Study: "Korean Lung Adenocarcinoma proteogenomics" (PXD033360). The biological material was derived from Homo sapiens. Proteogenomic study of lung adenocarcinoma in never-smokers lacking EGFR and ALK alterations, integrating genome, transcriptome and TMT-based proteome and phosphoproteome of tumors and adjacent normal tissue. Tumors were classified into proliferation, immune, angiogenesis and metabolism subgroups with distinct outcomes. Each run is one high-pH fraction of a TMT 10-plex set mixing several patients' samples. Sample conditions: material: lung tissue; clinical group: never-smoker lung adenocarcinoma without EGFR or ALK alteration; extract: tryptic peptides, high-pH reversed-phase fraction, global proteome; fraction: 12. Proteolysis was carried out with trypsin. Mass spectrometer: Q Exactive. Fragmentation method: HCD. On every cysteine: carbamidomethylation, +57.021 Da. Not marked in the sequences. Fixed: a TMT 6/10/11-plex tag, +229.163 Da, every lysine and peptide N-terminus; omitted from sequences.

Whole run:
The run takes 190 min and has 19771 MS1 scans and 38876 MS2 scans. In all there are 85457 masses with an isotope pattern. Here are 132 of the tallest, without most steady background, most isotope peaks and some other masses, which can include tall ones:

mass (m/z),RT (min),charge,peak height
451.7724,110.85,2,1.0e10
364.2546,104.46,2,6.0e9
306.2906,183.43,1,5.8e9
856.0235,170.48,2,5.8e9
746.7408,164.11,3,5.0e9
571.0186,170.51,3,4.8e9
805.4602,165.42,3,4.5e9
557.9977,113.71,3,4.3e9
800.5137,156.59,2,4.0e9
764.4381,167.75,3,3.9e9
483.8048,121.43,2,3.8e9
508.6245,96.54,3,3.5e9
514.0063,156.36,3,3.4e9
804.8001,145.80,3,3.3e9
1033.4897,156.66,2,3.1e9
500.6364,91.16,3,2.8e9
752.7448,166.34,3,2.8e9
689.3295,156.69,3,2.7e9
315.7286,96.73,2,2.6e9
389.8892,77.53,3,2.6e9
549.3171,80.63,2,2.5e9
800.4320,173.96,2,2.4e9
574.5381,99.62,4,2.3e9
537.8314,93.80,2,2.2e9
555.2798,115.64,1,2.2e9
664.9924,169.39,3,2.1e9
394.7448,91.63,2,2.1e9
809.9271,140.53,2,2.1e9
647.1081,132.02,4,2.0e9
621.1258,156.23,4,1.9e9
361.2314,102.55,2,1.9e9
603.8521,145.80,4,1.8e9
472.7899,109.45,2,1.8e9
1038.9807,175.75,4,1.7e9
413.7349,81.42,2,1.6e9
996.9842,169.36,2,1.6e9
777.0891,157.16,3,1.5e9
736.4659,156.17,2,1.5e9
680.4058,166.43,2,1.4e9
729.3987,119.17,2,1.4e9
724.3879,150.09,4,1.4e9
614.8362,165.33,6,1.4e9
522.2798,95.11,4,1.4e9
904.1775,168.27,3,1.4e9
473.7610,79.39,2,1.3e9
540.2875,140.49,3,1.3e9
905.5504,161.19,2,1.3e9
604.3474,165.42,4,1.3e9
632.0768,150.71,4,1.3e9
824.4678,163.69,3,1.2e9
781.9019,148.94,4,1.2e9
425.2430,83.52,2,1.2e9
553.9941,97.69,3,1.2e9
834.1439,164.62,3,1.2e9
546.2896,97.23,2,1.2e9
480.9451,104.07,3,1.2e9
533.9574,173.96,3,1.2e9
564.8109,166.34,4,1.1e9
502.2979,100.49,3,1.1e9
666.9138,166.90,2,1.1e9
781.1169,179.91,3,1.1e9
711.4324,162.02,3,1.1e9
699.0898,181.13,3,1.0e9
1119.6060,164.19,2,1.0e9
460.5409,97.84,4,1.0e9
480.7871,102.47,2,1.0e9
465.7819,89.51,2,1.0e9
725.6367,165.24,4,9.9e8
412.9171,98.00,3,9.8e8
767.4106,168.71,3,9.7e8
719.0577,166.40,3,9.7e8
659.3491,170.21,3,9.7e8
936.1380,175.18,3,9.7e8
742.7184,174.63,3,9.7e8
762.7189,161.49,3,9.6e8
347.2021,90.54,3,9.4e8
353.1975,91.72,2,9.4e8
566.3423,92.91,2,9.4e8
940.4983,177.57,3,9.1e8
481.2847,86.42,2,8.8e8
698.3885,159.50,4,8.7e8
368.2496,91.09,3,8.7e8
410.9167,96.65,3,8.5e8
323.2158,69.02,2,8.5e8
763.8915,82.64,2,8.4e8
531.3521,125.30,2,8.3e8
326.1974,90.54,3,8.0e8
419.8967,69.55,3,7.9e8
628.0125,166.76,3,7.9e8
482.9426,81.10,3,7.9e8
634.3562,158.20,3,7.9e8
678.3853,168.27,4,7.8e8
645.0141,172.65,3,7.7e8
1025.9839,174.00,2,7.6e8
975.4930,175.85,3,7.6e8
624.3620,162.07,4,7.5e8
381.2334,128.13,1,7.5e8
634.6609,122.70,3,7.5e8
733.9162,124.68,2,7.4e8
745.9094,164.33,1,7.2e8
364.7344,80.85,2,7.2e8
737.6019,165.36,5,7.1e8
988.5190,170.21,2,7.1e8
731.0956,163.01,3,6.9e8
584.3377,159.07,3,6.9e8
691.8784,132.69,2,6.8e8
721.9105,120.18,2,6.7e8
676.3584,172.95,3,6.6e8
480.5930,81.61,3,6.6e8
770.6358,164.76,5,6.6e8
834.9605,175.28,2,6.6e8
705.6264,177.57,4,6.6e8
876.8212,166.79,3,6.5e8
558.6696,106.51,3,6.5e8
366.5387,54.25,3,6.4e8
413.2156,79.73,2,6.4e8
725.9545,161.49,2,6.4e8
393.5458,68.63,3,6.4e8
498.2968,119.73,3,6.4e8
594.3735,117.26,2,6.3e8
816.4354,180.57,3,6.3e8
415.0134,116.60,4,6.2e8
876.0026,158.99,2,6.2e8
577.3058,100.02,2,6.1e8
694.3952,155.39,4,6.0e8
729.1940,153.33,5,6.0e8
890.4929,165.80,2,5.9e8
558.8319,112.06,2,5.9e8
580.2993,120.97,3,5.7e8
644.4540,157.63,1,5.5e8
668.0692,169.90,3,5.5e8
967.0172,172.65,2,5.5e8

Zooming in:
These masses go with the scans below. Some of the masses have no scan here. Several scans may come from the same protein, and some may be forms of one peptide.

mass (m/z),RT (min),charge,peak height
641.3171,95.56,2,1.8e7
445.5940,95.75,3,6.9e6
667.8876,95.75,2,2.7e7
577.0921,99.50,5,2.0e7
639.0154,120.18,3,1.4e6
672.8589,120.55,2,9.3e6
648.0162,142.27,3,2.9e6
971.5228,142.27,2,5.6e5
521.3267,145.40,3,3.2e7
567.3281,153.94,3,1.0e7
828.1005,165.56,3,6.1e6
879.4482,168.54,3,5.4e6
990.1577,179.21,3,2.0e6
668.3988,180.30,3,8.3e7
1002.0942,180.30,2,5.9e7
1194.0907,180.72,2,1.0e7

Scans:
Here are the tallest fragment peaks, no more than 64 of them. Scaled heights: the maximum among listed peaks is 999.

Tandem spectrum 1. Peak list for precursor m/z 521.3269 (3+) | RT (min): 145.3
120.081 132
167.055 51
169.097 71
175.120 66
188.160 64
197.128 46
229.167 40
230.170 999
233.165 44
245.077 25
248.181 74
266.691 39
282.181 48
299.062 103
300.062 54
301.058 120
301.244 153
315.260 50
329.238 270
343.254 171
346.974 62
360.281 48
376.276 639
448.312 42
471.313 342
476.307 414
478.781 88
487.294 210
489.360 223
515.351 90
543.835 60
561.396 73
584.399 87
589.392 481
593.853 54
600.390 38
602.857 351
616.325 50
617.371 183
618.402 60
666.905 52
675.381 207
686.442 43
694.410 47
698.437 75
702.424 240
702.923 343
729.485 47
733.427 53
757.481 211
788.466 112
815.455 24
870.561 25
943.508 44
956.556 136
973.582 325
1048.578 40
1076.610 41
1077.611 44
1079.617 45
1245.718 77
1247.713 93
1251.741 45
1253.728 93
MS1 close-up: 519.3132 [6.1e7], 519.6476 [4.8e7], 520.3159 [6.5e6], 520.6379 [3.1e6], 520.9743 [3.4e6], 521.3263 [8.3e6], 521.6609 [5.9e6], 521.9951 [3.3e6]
Fragment annotation: 376.276 is y1 +K | 266.691 is y2++ +R | 973.582 is y6 | 487.294 is y6++ | 543.835 is y7++ +L | 617.371 is y8++ +F | 329.238 is b1 +V | 476.307 is b2 +F | 589.392 is b3 +L | 686.442 is b4 +P | 757.481 is b5 +A | 870.561 is b6 +L | 593.853 is b8++ +CR | 515.351 is y2-NH3 | 675.381 is y3-NH3 | 788.466 is y4-NH3 | 956.556 is y6-NH3 | 478.781 is y6-NH3++ | 301.244 is a1 | 448.312 is a2 | 561.396 is a3 | 729.485 is a5 | 169.097 is internal-PA | 282.181 is internal-LPA | 120.081 is imm F | 230.170 is whole tag
Proposed peptide: VFLPALCRK
Match probability: 99%

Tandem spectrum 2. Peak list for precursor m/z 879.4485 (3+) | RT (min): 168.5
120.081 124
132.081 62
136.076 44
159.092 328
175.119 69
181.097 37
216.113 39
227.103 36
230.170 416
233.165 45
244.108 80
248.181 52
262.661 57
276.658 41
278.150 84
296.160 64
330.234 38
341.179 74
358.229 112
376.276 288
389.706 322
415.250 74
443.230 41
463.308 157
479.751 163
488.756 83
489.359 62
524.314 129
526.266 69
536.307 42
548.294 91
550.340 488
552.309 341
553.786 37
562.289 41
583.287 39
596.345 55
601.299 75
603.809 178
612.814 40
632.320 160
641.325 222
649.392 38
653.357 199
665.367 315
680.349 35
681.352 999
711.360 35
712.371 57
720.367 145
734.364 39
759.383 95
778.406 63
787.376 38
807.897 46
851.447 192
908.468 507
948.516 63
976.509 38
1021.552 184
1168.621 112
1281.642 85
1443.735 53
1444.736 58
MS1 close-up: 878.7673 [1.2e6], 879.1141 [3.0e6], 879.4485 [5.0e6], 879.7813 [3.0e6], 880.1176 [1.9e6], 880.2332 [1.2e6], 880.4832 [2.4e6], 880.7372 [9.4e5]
Fragment annotation: 376.276 is y1 +K | 463.308 is y2 +S | 550.340 is y3 +S | 665.367 is y4 +D | 851.447 is y5 +W | 908.468 is y6 +G | 1021.552 is y7 +L | 1168.621 is y8 +F | 358.229 is b1 +Q | 415.250 is b2 +G | 552.309 is b3 +H | 276.658 is b3++ | 681.352 is b4 +E | 341.179 is b4++ | 778.406 is b5 +P | 389.706 is b5++ | 976.509 is b7 +PT | 488.756 is b7++ | 562.289 is b8++ +F | 612.814 is b9++ +T | 1281.642 is b10 +G | 641.325 is b10++ | 734.364 is b11++ +W | 807.897 is b12++ +F | 479.751 is b7-H2O++ | 603.809 is b9-H2O++ | 632.320 is b10-H2O++ | 330.234 is a1 | 524.314 is a3 | 653.357 is a4 | 948.516 is a7 | 216.113 is internal-GW-CO | 227.103 is internal-EP | 244.108 is internal-GW | 278.150 is internal-PPT-H2O | 296.160 is internal-PPT | 443.230 is internal-PPTF | 601.299 is internal-PPTFTG | 120.081 is imm F | 159.092 is imm W | 230.170 is whole tag
Proposed peptide: QGHEPPTFTGWFLGWDSSK via the M+1 peak
Match probability: 99%

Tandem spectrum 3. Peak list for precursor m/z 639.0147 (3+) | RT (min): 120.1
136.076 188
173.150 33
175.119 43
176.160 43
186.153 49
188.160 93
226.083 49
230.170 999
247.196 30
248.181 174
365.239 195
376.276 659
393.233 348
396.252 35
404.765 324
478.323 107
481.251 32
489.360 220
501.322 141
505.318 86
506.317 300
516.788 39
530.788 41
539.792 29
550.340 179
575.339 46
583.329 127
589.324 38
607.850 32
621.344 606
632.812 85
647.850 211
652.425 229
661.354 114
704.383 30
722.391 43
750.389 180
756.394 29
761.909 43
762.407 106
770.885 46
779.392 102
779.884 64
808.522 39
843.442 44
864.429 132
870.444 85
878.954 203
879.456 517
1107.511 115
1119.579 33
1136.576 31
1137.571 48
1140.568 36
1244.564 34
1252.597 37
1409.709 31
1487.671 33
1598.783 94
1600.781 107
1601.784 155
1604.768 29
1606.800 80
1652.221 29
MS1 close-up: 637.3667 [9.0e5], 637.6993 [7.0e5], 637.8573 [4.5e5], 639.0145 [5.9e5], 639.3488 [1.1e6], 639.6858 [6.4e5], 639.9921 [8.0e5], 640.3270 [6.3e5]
Fragment annotation: 376.276 is y1 +K | 489.360 is y2 +I | 652.425 is y3 +Y | 808.522 is y4 +R | 404.765 is y4++ | 583.329 is y7++ +NQD | 647.850 is y8++ +E | 1409.709 is y9 +D | 761.909 is y10++ +I | 393.233 is b1 +Y | 506.317 is b2 +I | 621.344 is b3 +D | 750.389 is b4 +E | 864.429 is b5 +N | 1107.511 is b7 +QD | 396.252 is y4-NH3++ | 365.239 is a1 | 478.323 is a2 | 722.391 is a4 | 136.076 is imm Y | 230.170 is whole tag
Proposed peptide: YIDENQDRYIK
Match probability: 99%

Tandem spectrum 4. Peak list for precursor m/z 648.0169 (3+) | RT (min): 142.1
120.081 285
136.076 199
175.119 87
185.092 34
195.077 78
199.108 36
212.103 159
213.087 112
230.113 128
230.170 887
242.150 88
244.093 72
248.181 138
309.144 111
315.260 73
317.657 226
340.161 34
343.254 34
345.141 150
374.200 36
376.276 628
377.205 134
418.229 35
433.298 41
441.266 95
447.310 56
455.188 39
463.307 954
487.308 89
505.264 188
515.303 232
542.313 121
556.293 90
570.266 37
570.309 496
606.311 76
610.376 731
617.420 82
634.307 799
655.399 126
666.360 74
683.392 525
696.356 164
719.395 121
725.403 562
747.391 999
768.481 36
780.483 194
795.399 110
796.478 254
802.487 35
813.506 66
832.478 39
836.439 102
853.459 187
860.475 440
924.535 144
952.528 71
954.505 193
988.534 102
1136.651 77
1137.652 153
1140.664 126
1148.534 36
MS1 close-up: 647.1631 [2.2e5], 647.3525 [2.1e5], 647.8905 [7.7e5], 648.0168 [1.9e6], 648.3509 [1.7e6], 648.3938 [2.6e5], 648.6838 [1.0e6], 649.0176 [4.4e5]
Fragment annotation: 376.276 is y1 +K | 463.307 is y2 +S | 610.376 is y3 +F | 725.403 is y4 +D | 853.459 is y5 +Q | 954.505 is y6 +T | 719.395 is y10++ | 377.205 is b1 +M[Oxidation] | 505.264 is b2 +Q | 634.307 is b3 +E | 747.391 is b4 +L | 860.475 is b5 +L | 988.534 is b6 +Q | 836.439 is y5-NH3 | 418.229 is y5-H2O++ | 441.266 is b2-CH4SO | 570.309 is b3-CH4SO | 683.392 is b4-CH4SO | 796.478 is b5-CH4SO | 924.535 is b6-CH4SO | 606.311 is a3 | 832.478 is a5 | 212.103 is internal-QT-H2O | 230.113 is internal-QT | 242.150 is internal-LQ | 244.093 is internal-QD | 345.141 is internal-TQD | 120.081 is imm F | 230.170 is whole tag
Proposed peptide: M[Oxidation]QELLQTQDFSK
Match probability: 99%
Looks chimeric with: LGDYGLAK, 2+, precursor 647.89. Ions: 447.310 is y2 | 515.303 is b3 | 617.420 is y4 | 780.483 is y5 | 952.528 is y7

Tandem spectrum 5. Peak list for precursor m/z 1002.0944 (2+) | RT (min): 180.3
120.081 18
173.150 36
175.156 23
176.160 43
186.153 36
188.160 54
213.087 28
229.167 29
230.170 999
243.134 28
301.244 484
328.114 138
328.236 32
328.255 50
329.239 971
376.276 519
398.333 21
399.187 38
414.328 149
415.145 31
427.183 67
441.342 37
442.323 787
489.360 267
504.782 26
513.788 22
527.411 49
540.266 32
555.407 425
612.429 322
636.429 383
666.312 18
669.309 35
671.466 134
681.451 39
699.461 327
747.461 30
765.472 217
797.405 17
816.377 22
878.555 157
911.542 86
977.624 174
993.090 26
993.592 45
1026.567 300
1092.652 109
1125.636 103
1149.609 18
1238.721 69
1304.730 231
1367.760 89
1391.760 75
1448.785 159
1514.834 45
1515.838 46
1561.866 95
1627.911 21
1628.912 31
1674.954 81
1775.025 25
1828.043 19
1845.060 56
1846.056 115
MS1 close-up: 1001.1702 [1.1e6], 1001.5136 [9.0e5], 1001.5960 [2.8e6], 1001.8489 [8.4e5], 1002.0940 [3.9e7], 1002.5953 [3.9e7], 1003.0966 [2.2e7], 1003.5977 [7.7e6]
Fragment annotation: 376.276 is y1 +K | 489.360 is y2 +L | 636.429 is y3 +F | 765.472 is y4 +E | 878.555 is y5 +L | 977.624 is y6 +V | 1092.652 is y7 +D | 1304.730 is y9 +PD | 1391.760 is y10 +S | 1448.785 is y11 +G | 1561.866 is y12 +L | 1674.954 is y13 +I | 329.239 is b1 +V | 442.323 is b2 +I | 555.407 is b3 +L | 612.429 is b4 +G | 699.461 is b5 +S | 911.542 is b7 +PD | 1026.567 is b8 +D | 1125.636 is b9 +V | 1238.721 is b10 +L | 1367.760 is b11 +E | 1514.834 is b12 +F | 1627.911 is b13 +L | 747.461 is y4-H2O | 681.451 is b5-H2O | 301.244 is a1 | 414.328 is a2 | 527.411 is a3 | 671.466 is a5 | 993.090 is precursor-H2O++ | 213.087 is internal-PD | 243.134 is internal-LE | 328.114 is internal-PDD | 415.145 is internal-SPDD | 427.183 is internal-PDDV | 540.266 is internal-PDDVL | 669.309 is internal-PDDVLE | 120.081 is imm F | 230.170 is whole tag | 993.592 is precursor-H2O++ isotope | 1515.838 is b12 isotope | 1628.912 is b13 isotope
Proposed peptide: VILGSPDDVLEFLK
Match probability: 99%

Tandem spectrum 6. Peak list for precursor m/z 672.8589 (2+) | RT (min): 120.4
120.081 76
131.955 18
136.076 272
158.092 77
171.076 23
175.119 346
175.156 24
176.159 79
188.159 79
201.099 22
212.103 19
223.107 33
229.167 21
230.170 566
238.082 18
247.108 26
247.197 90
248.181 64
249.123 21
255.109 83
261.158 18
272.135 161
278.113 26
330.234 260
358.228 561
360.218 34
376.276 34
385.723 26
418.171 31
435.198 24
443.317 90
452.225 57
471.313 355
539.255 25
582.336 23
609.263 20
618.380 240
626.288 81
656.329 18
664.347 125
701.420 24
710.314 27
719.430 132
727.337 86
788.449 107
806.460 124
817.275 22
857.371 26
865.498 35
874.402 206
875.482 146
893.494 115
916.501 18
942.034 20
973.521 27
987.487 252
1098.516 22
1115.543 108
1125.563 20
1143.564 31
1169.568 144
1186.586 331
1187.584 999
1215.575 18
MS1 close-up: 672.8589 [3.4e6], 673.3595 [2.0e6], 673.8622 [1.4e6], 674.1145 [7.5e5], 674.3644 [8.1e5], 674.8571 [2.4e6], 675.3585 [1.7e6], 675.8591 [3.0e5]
Fragment annotation: 175.119 is y1 +R | 452.225 is y3 +YN | 539.255 is y4 +S | 626.288 is y5 +S | 727.337 is y6 +T | 874.402 is y7 +F | 987.487 is y8 +I | 358.228 is b1 +Q | 471.313 is b2 +I | 618.380 is b3 +F | 719.430 is b4 +T | 806.460 is b5 +S | 893.494 is b6 +S | 158.092 is y1-NH3 | 272.135 is y2-NH3 | 435.198 is y3-NH3 | 609.263 is y5-NH3 | 710.314 is y6-NH3 | 857.371 is y7-NH3 | 701.420 is b4-H2O | 788.449 is b5-H2O | 875.482 is b6-H2O | 330.234 is a1 | 443.317 is a2 | 865.498 is a6 | 664.347 is precursor-NH3++ | 249.123 is internal-FT | 261.158 is internal-IF | 278.113 is internal-YN | 120.081 is imm F | 136.076 is imm Y | 230.170 is whole tag
Proposed peptide: QIFTSSYNR
Match probability: 99%

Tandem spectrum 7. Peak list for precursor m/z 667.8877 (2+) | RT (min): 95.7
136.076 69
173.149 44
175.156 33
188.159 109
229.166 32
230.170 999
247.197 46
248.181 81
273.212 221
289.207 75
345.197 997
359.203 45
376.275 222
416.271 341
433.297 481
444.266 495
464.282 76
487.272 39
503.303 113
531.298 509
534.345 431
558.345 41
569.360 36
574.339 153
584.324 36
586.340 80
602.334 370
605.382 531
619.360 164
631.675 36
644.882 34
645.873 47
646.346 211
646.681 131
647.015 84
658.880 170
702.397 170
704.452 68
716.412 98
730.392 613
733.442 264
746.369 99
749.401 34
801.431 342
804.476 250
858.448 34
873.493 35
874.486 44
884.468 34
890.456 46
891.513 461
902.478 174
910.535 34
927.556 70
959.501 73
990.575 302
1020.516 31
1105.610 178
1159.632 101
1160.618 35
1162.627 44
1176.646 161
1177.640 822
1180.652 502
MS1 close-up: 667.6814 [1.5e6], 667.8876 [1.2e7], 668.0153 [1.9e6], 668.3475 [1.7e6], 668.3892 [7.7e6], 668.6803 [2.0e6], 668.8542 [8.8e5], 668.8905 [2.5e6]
Fragment annotation: 376.275 is y1 +K | 433.297 is y2 +G | 534.345 is y3 +T | 605.382 is y4 +A | 733.442 is y5 +Q | 804.476 is y6 +A | 891.513 is y7 +S | 990.575 is y8 +V | 345.197 is b1 +D | 444.266 is b2 +V | 531.298 is b3 +S | 602.334 is b4 +A | 730.392 is b5 +Q | 801.431 is b6 +A | 902.478 is b7 +T | 959.501 is b8 +G | 716.412 is y5-NH3 | 873.493 is y7-H2O | 874.486 is y7-NH3 | 584.324 is b4-H2O | 884.468 is b7-H2O | 416.271 is a2 | 503.303 is a3 | 574.339 is a4 | 702.397 is a5 | 658.880 is precursor-H2O++ | 230.170 is whole tag
Proposed peptide: DVSAQATGK
Match probability: 99%

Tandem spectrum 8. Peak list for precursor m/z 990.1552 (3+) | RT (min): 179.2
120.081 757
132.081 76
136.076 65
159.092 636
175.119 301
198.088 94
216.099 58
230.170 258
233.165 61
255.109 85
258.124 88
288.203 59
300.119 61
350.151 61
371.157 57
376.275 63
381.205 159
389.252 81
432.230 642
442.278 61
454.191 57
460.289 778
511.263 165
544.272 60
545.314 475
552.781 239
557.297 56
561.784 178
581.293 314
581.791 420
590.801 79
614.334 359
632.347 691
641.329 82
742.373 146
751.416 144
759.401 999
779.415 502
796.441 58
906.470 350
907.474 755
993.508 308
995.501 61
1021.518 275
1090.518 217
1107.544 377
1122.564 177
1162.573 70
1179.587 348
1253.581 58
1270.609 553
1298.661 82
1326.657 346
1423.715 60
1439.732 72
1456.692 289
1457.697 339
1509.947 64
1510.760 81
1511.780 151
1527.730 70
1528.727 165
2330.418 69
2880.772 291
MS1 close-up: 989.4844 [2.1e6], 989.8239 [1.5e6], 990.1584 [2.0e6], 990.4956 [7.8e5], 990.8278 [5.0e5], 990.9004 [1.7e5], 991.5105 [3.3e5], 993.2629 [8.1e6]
Fragment annotation: 175.119 is y1 +R | 288.203 is y2 +L | 389.252 is y3 +T | 460.289 is y4 +A | 759.401 is y7 +PSD | 906.470 is y8 +F | 993.508 is y9 +S | 1107.544 is y10 +N | 1270.609 is y11 +Y | 1456.692 is y12 +W | 1527.730 is y13 +A | 432.230 is b2 +SD | 545.314 is b3 +I | 632.347 is b4 +S | 779.415 is b5 +F | 907.474 is b6 +Q | 1021.518 is b7 +N | 1122.564 is b8 +T | 1179.587 is b9 +G | 1326.657 is b10 +F | 1439.732 is b11 +L | 442.278 is y4-H2O | 742.373 is y7-NH3 | 1090.518 is y10-NH3 | 1253.581 is y11-NH3 | 614.334 is b4-H2O | 751.416 is a5 | 1298.661 is a10 | 198.088 is internal-NT-H2O | 216.099 is internal-NT | 258.124 is internal-AW | 300.119 is internal-PSD | 350.151 is internal-WY | 371.157 is internal-PSDA | 120.081 is imm F | 136.076 is imm Y | 159.092 is imm W | 230.170 is whole tag | 1457.697 is y12 isotope | 1528.727 is y13 isotope
Proposed peptide: SDISFQNTGFLAWYNSFPSDATLR via the M+2 peak
Match probability: 99%

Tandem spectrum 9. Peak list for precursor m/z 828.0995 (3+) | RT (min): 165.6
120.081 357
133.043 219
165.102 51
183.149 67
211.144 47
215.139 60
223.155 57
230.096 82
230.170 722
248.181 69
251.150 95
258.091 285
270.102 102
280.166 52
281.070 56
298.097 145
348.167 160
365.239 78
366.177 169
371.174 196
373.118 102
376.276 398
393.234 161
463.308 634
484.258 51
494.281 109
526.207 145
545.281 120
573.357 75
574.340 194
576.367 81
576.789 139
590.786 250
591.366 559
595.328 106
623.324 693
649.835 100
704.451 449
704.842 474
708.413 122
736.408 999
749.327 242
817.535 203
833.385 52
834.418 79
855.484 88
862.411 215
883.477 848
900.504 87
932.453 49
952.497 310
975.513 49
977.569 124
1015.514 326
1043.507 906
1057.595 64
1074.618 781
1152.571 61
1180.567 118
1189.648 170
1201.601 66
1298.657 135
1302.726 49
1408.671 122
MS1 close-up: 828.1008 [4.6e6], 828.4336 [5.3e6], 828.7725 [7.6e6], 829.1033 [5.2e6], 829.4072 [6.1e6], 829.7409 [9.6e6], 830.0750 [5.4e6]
Fragment annotation: 376.276 is y1 +K | 463.308 is y2 +S | 591.366 is y3 +Q | 704.451 is y4 +L | 817.535 is y5 +L | 977.569 is y6 +C | 1074.618 is y7 +P | 1189.648 is y8 +D | 595.328 is y8++ | 1302.726 is y9 +L | 393.234 is b1 +Y | 494.281 is b2 +T | 623.324 is b3 +E | 736.408 is b4 +L | 883.477 is b5 +F | 1043.507 is b6 +C | 1180.567 is b7 +H | 590.786 is b7++ | 1408.671 is b9 +LD | 704.842 is b9++ | 833.385 is b11++ +PC | 223.155 is y2-H2O++ | 573.357 is y3-H2O | 574.340 is y3-NH3 | 1057.595 is y7-NH3 | 365.239 is a1 | 708.413 is a4 | 855.484 is a5 | 1015.514 is a6 | 1152.571 is a7 | 230.096 is internal-PC-CO | 251.150 is internal-HL | 258.091 is internal-PC | 270.102 is internal-CH-CO | 298.097 is internal-CH | 366.177 is internal-HLD | 371.174 is internal-PCL | 373.118 is internal-DPC | 484.258 is internal-PCLL | 526.207 is internal-CHLD | 120.081 is imm F | 133.043 is imm C(cam) | 230.170 is whole tag
Proposed peptide: YTELFCHLDPCLLQSK
Match probability: 99%

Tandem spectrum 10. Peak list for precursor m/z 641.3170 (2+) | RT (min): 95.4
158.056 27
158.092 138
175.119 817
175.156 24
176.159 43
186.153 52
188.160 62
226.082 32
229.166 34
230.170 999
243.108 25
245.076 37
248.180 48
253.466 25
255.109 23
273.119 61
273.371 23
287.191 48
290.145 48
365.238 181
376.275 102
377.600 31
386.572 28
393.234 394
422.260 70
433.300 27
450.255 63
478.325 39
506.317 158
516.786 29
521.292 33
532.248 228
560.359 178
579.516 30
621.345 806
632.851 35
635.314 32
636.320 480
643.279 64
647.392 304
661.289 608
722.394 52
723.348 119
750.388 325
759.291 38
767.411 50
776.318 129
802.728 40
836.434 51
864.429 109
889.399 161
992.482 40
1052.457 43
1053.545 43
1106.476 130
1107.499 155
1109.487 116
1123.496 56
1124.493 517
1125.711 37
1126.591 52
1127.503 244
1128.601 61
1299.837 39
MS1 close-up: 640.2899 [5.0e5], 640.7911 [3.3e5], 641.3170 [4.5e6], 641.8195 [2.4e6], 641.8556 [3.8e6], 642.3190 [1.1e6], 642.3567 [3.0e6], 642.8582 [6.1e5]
Relative to scan 3, this peptide measures about 633.40 Da lighter. The peaks in common include that scan's b1, b2, b3, b4 and b5. Moved by the same mass: that scan's y4 to 175.119 (y1 here), y9 to 776.318 (y6 here).
Fragment annotation: 175.119 is y1 +R | 290.145 is y2 +D | 532.248 is y4 +NQ | 661.289 is y5 +E | 776.318 is y6 +D | 889.399 is y7 +I | 393.234 is b1 +Y | 506.317 is b2 +I | 621.345 is b3 +D | 750.388 is b4 +E | 864.429 is b5 +N | 992.482 is b6 +Q | 158.092 is y1-NH3 | 273.119 is y2-NH3 | 643.279 is y5-H2O | 759.291 is y6-NH3 | 365.238 is a1 | 478.325 is a2 | 722.394 is a4 | 836.434 is a5 | 243.108 is internal-NQ | 245.076 is internal-DE | 230.170 is whole tag
Proposed peptide: YIDENQDR
Match probability: 99%

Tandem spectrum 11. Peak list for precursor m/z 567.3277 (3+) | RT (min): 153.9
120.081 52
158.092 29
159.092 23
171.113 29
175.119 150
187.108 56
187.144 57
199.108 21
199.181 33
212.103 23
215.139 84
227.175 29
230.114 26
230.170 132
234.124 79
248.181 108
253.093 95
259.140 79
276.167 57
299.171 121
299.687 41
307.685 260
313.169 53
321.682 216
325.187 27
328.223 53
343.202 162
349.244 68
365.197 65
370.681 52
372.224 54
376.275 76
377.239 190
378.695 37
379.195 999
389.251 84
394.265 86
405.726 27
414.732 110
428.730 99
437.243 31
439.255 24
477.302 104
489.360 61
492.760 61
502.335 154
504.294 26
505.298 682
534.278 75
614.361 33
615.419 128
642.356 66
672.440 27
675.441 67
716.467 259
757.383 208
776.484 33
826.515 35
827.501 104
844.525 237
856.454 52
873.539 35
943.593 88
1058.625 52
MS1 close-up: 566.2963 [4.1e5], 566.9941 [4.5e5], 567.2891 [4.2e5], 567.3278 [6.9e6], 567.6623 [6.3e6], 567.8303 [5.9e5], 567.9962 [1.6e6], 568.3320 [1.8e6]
Fragment annotation: 175.119 is y1 +R | 276.167 is y2 +T | 389.251 is y3 +L | 502.335 is y4 +L | 615.419 is y5 +L | 716.467 is y6 +T | 844.525 is y7 +Q | 943.593 is y8 +V | 1058.625 is y9 +D | 377.239 is b1 +F | 505.298 is b2 +Q | 642.356 is b3 +H | 321.682 is b3++ | 757.383 is b4 +D | 379.195 is b4++ | 856.454 is b5 +V | 428.730 is b5++ | 492.760 is b6++ +Q | 158.092 is y1-NH3 | 259.140 is y2-NH3 | 372.224 is y3-NH3 | 826.515 is y7-H2O | 827.501 is y7-NH3 | 313.169 is b3-NH3++ | 370.681 is b4-NH3++ | 534.278 is b7-H2O++ | 349.244 is a1 | 477.302 is a2 | 614.361 is a3 | 187.144 is internal-TL-CO | 199.181 is internal-LL-CO | 212.103 is internal-QT-H2O | 215.139 is internal-TL | 227.175 is internal-LL | 230.114 is internal-QT | 253.093 is internal-HD | 328.223 is internal-TLL | 120.081 is imm F | 230.170 is whole tag
Proposed peptide: FQHDVQTLLLTR
Match probability: 99%

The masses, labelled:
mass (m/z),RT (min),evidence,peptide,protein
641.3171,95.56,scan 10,YIDENQDR,CNDP2
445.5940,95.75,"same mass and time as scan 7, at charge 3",DVSAQATGK,AARS1
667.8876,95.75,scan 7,DVSAQATGK,AARS1
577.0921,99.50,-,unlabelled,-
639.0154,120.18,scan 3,YIDENQDRYIK,CNDP2
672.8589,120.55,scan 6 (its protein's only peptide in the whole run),QIFTSSYNR,DMBT1 (rests on one peptide)
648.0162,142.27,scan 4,M[Oxidation]QELLQTQDFSK,EHD1
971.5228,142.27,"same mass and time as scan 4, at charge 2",M[Oxidation]QELLQTQDFSK,EHD1
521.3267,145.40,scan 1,VFLPALCRK,RPL7A
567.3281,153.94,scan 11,FQHDVQTLLLTR,SAMD9L
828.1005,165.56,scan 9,YTELFCHLDPCLLQSK,SAMD9L
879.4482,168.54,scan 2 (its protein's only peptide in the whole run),QGHEPPTFTGWFLGWDSSK via the M+1 peak,SCIN (rests on one peptide)
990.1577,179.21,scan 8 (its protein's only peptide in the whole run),SDISFQNTGFLAWYNSFPSDATLR via the M+2 peak,DMBT1 (rests on one peptide)
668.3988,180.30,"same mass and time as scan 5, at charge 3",VILGSPDDVLEFLK,FBP1
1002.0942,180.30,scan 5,VILGSPDDVLEFLK,FBP1
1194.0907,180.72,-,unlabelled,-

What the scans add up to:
- Scans 3 and 10: 2 peptides of Cytosolic non-specific dipeptidase (CNDP2, Q96KP4). These scans cover residues 10-20 of its 475 residues.
- Scans 6 and 8: 2 peptides of Scavenger receptor cysteine-rich domain-containing protein DMBT1 (DMBT1, Q9UGM3). These scans cover residues 1846-1854 and 1861-1884 of its 2413 residues.
- Scans 9 and 11: 2 peptides of Sterile alpha motif domain-containing protein 9-like (SAMD9L, Q8IVG5). These scans cover residues 1031-1042 and 1303-1318 of its 1584 residues.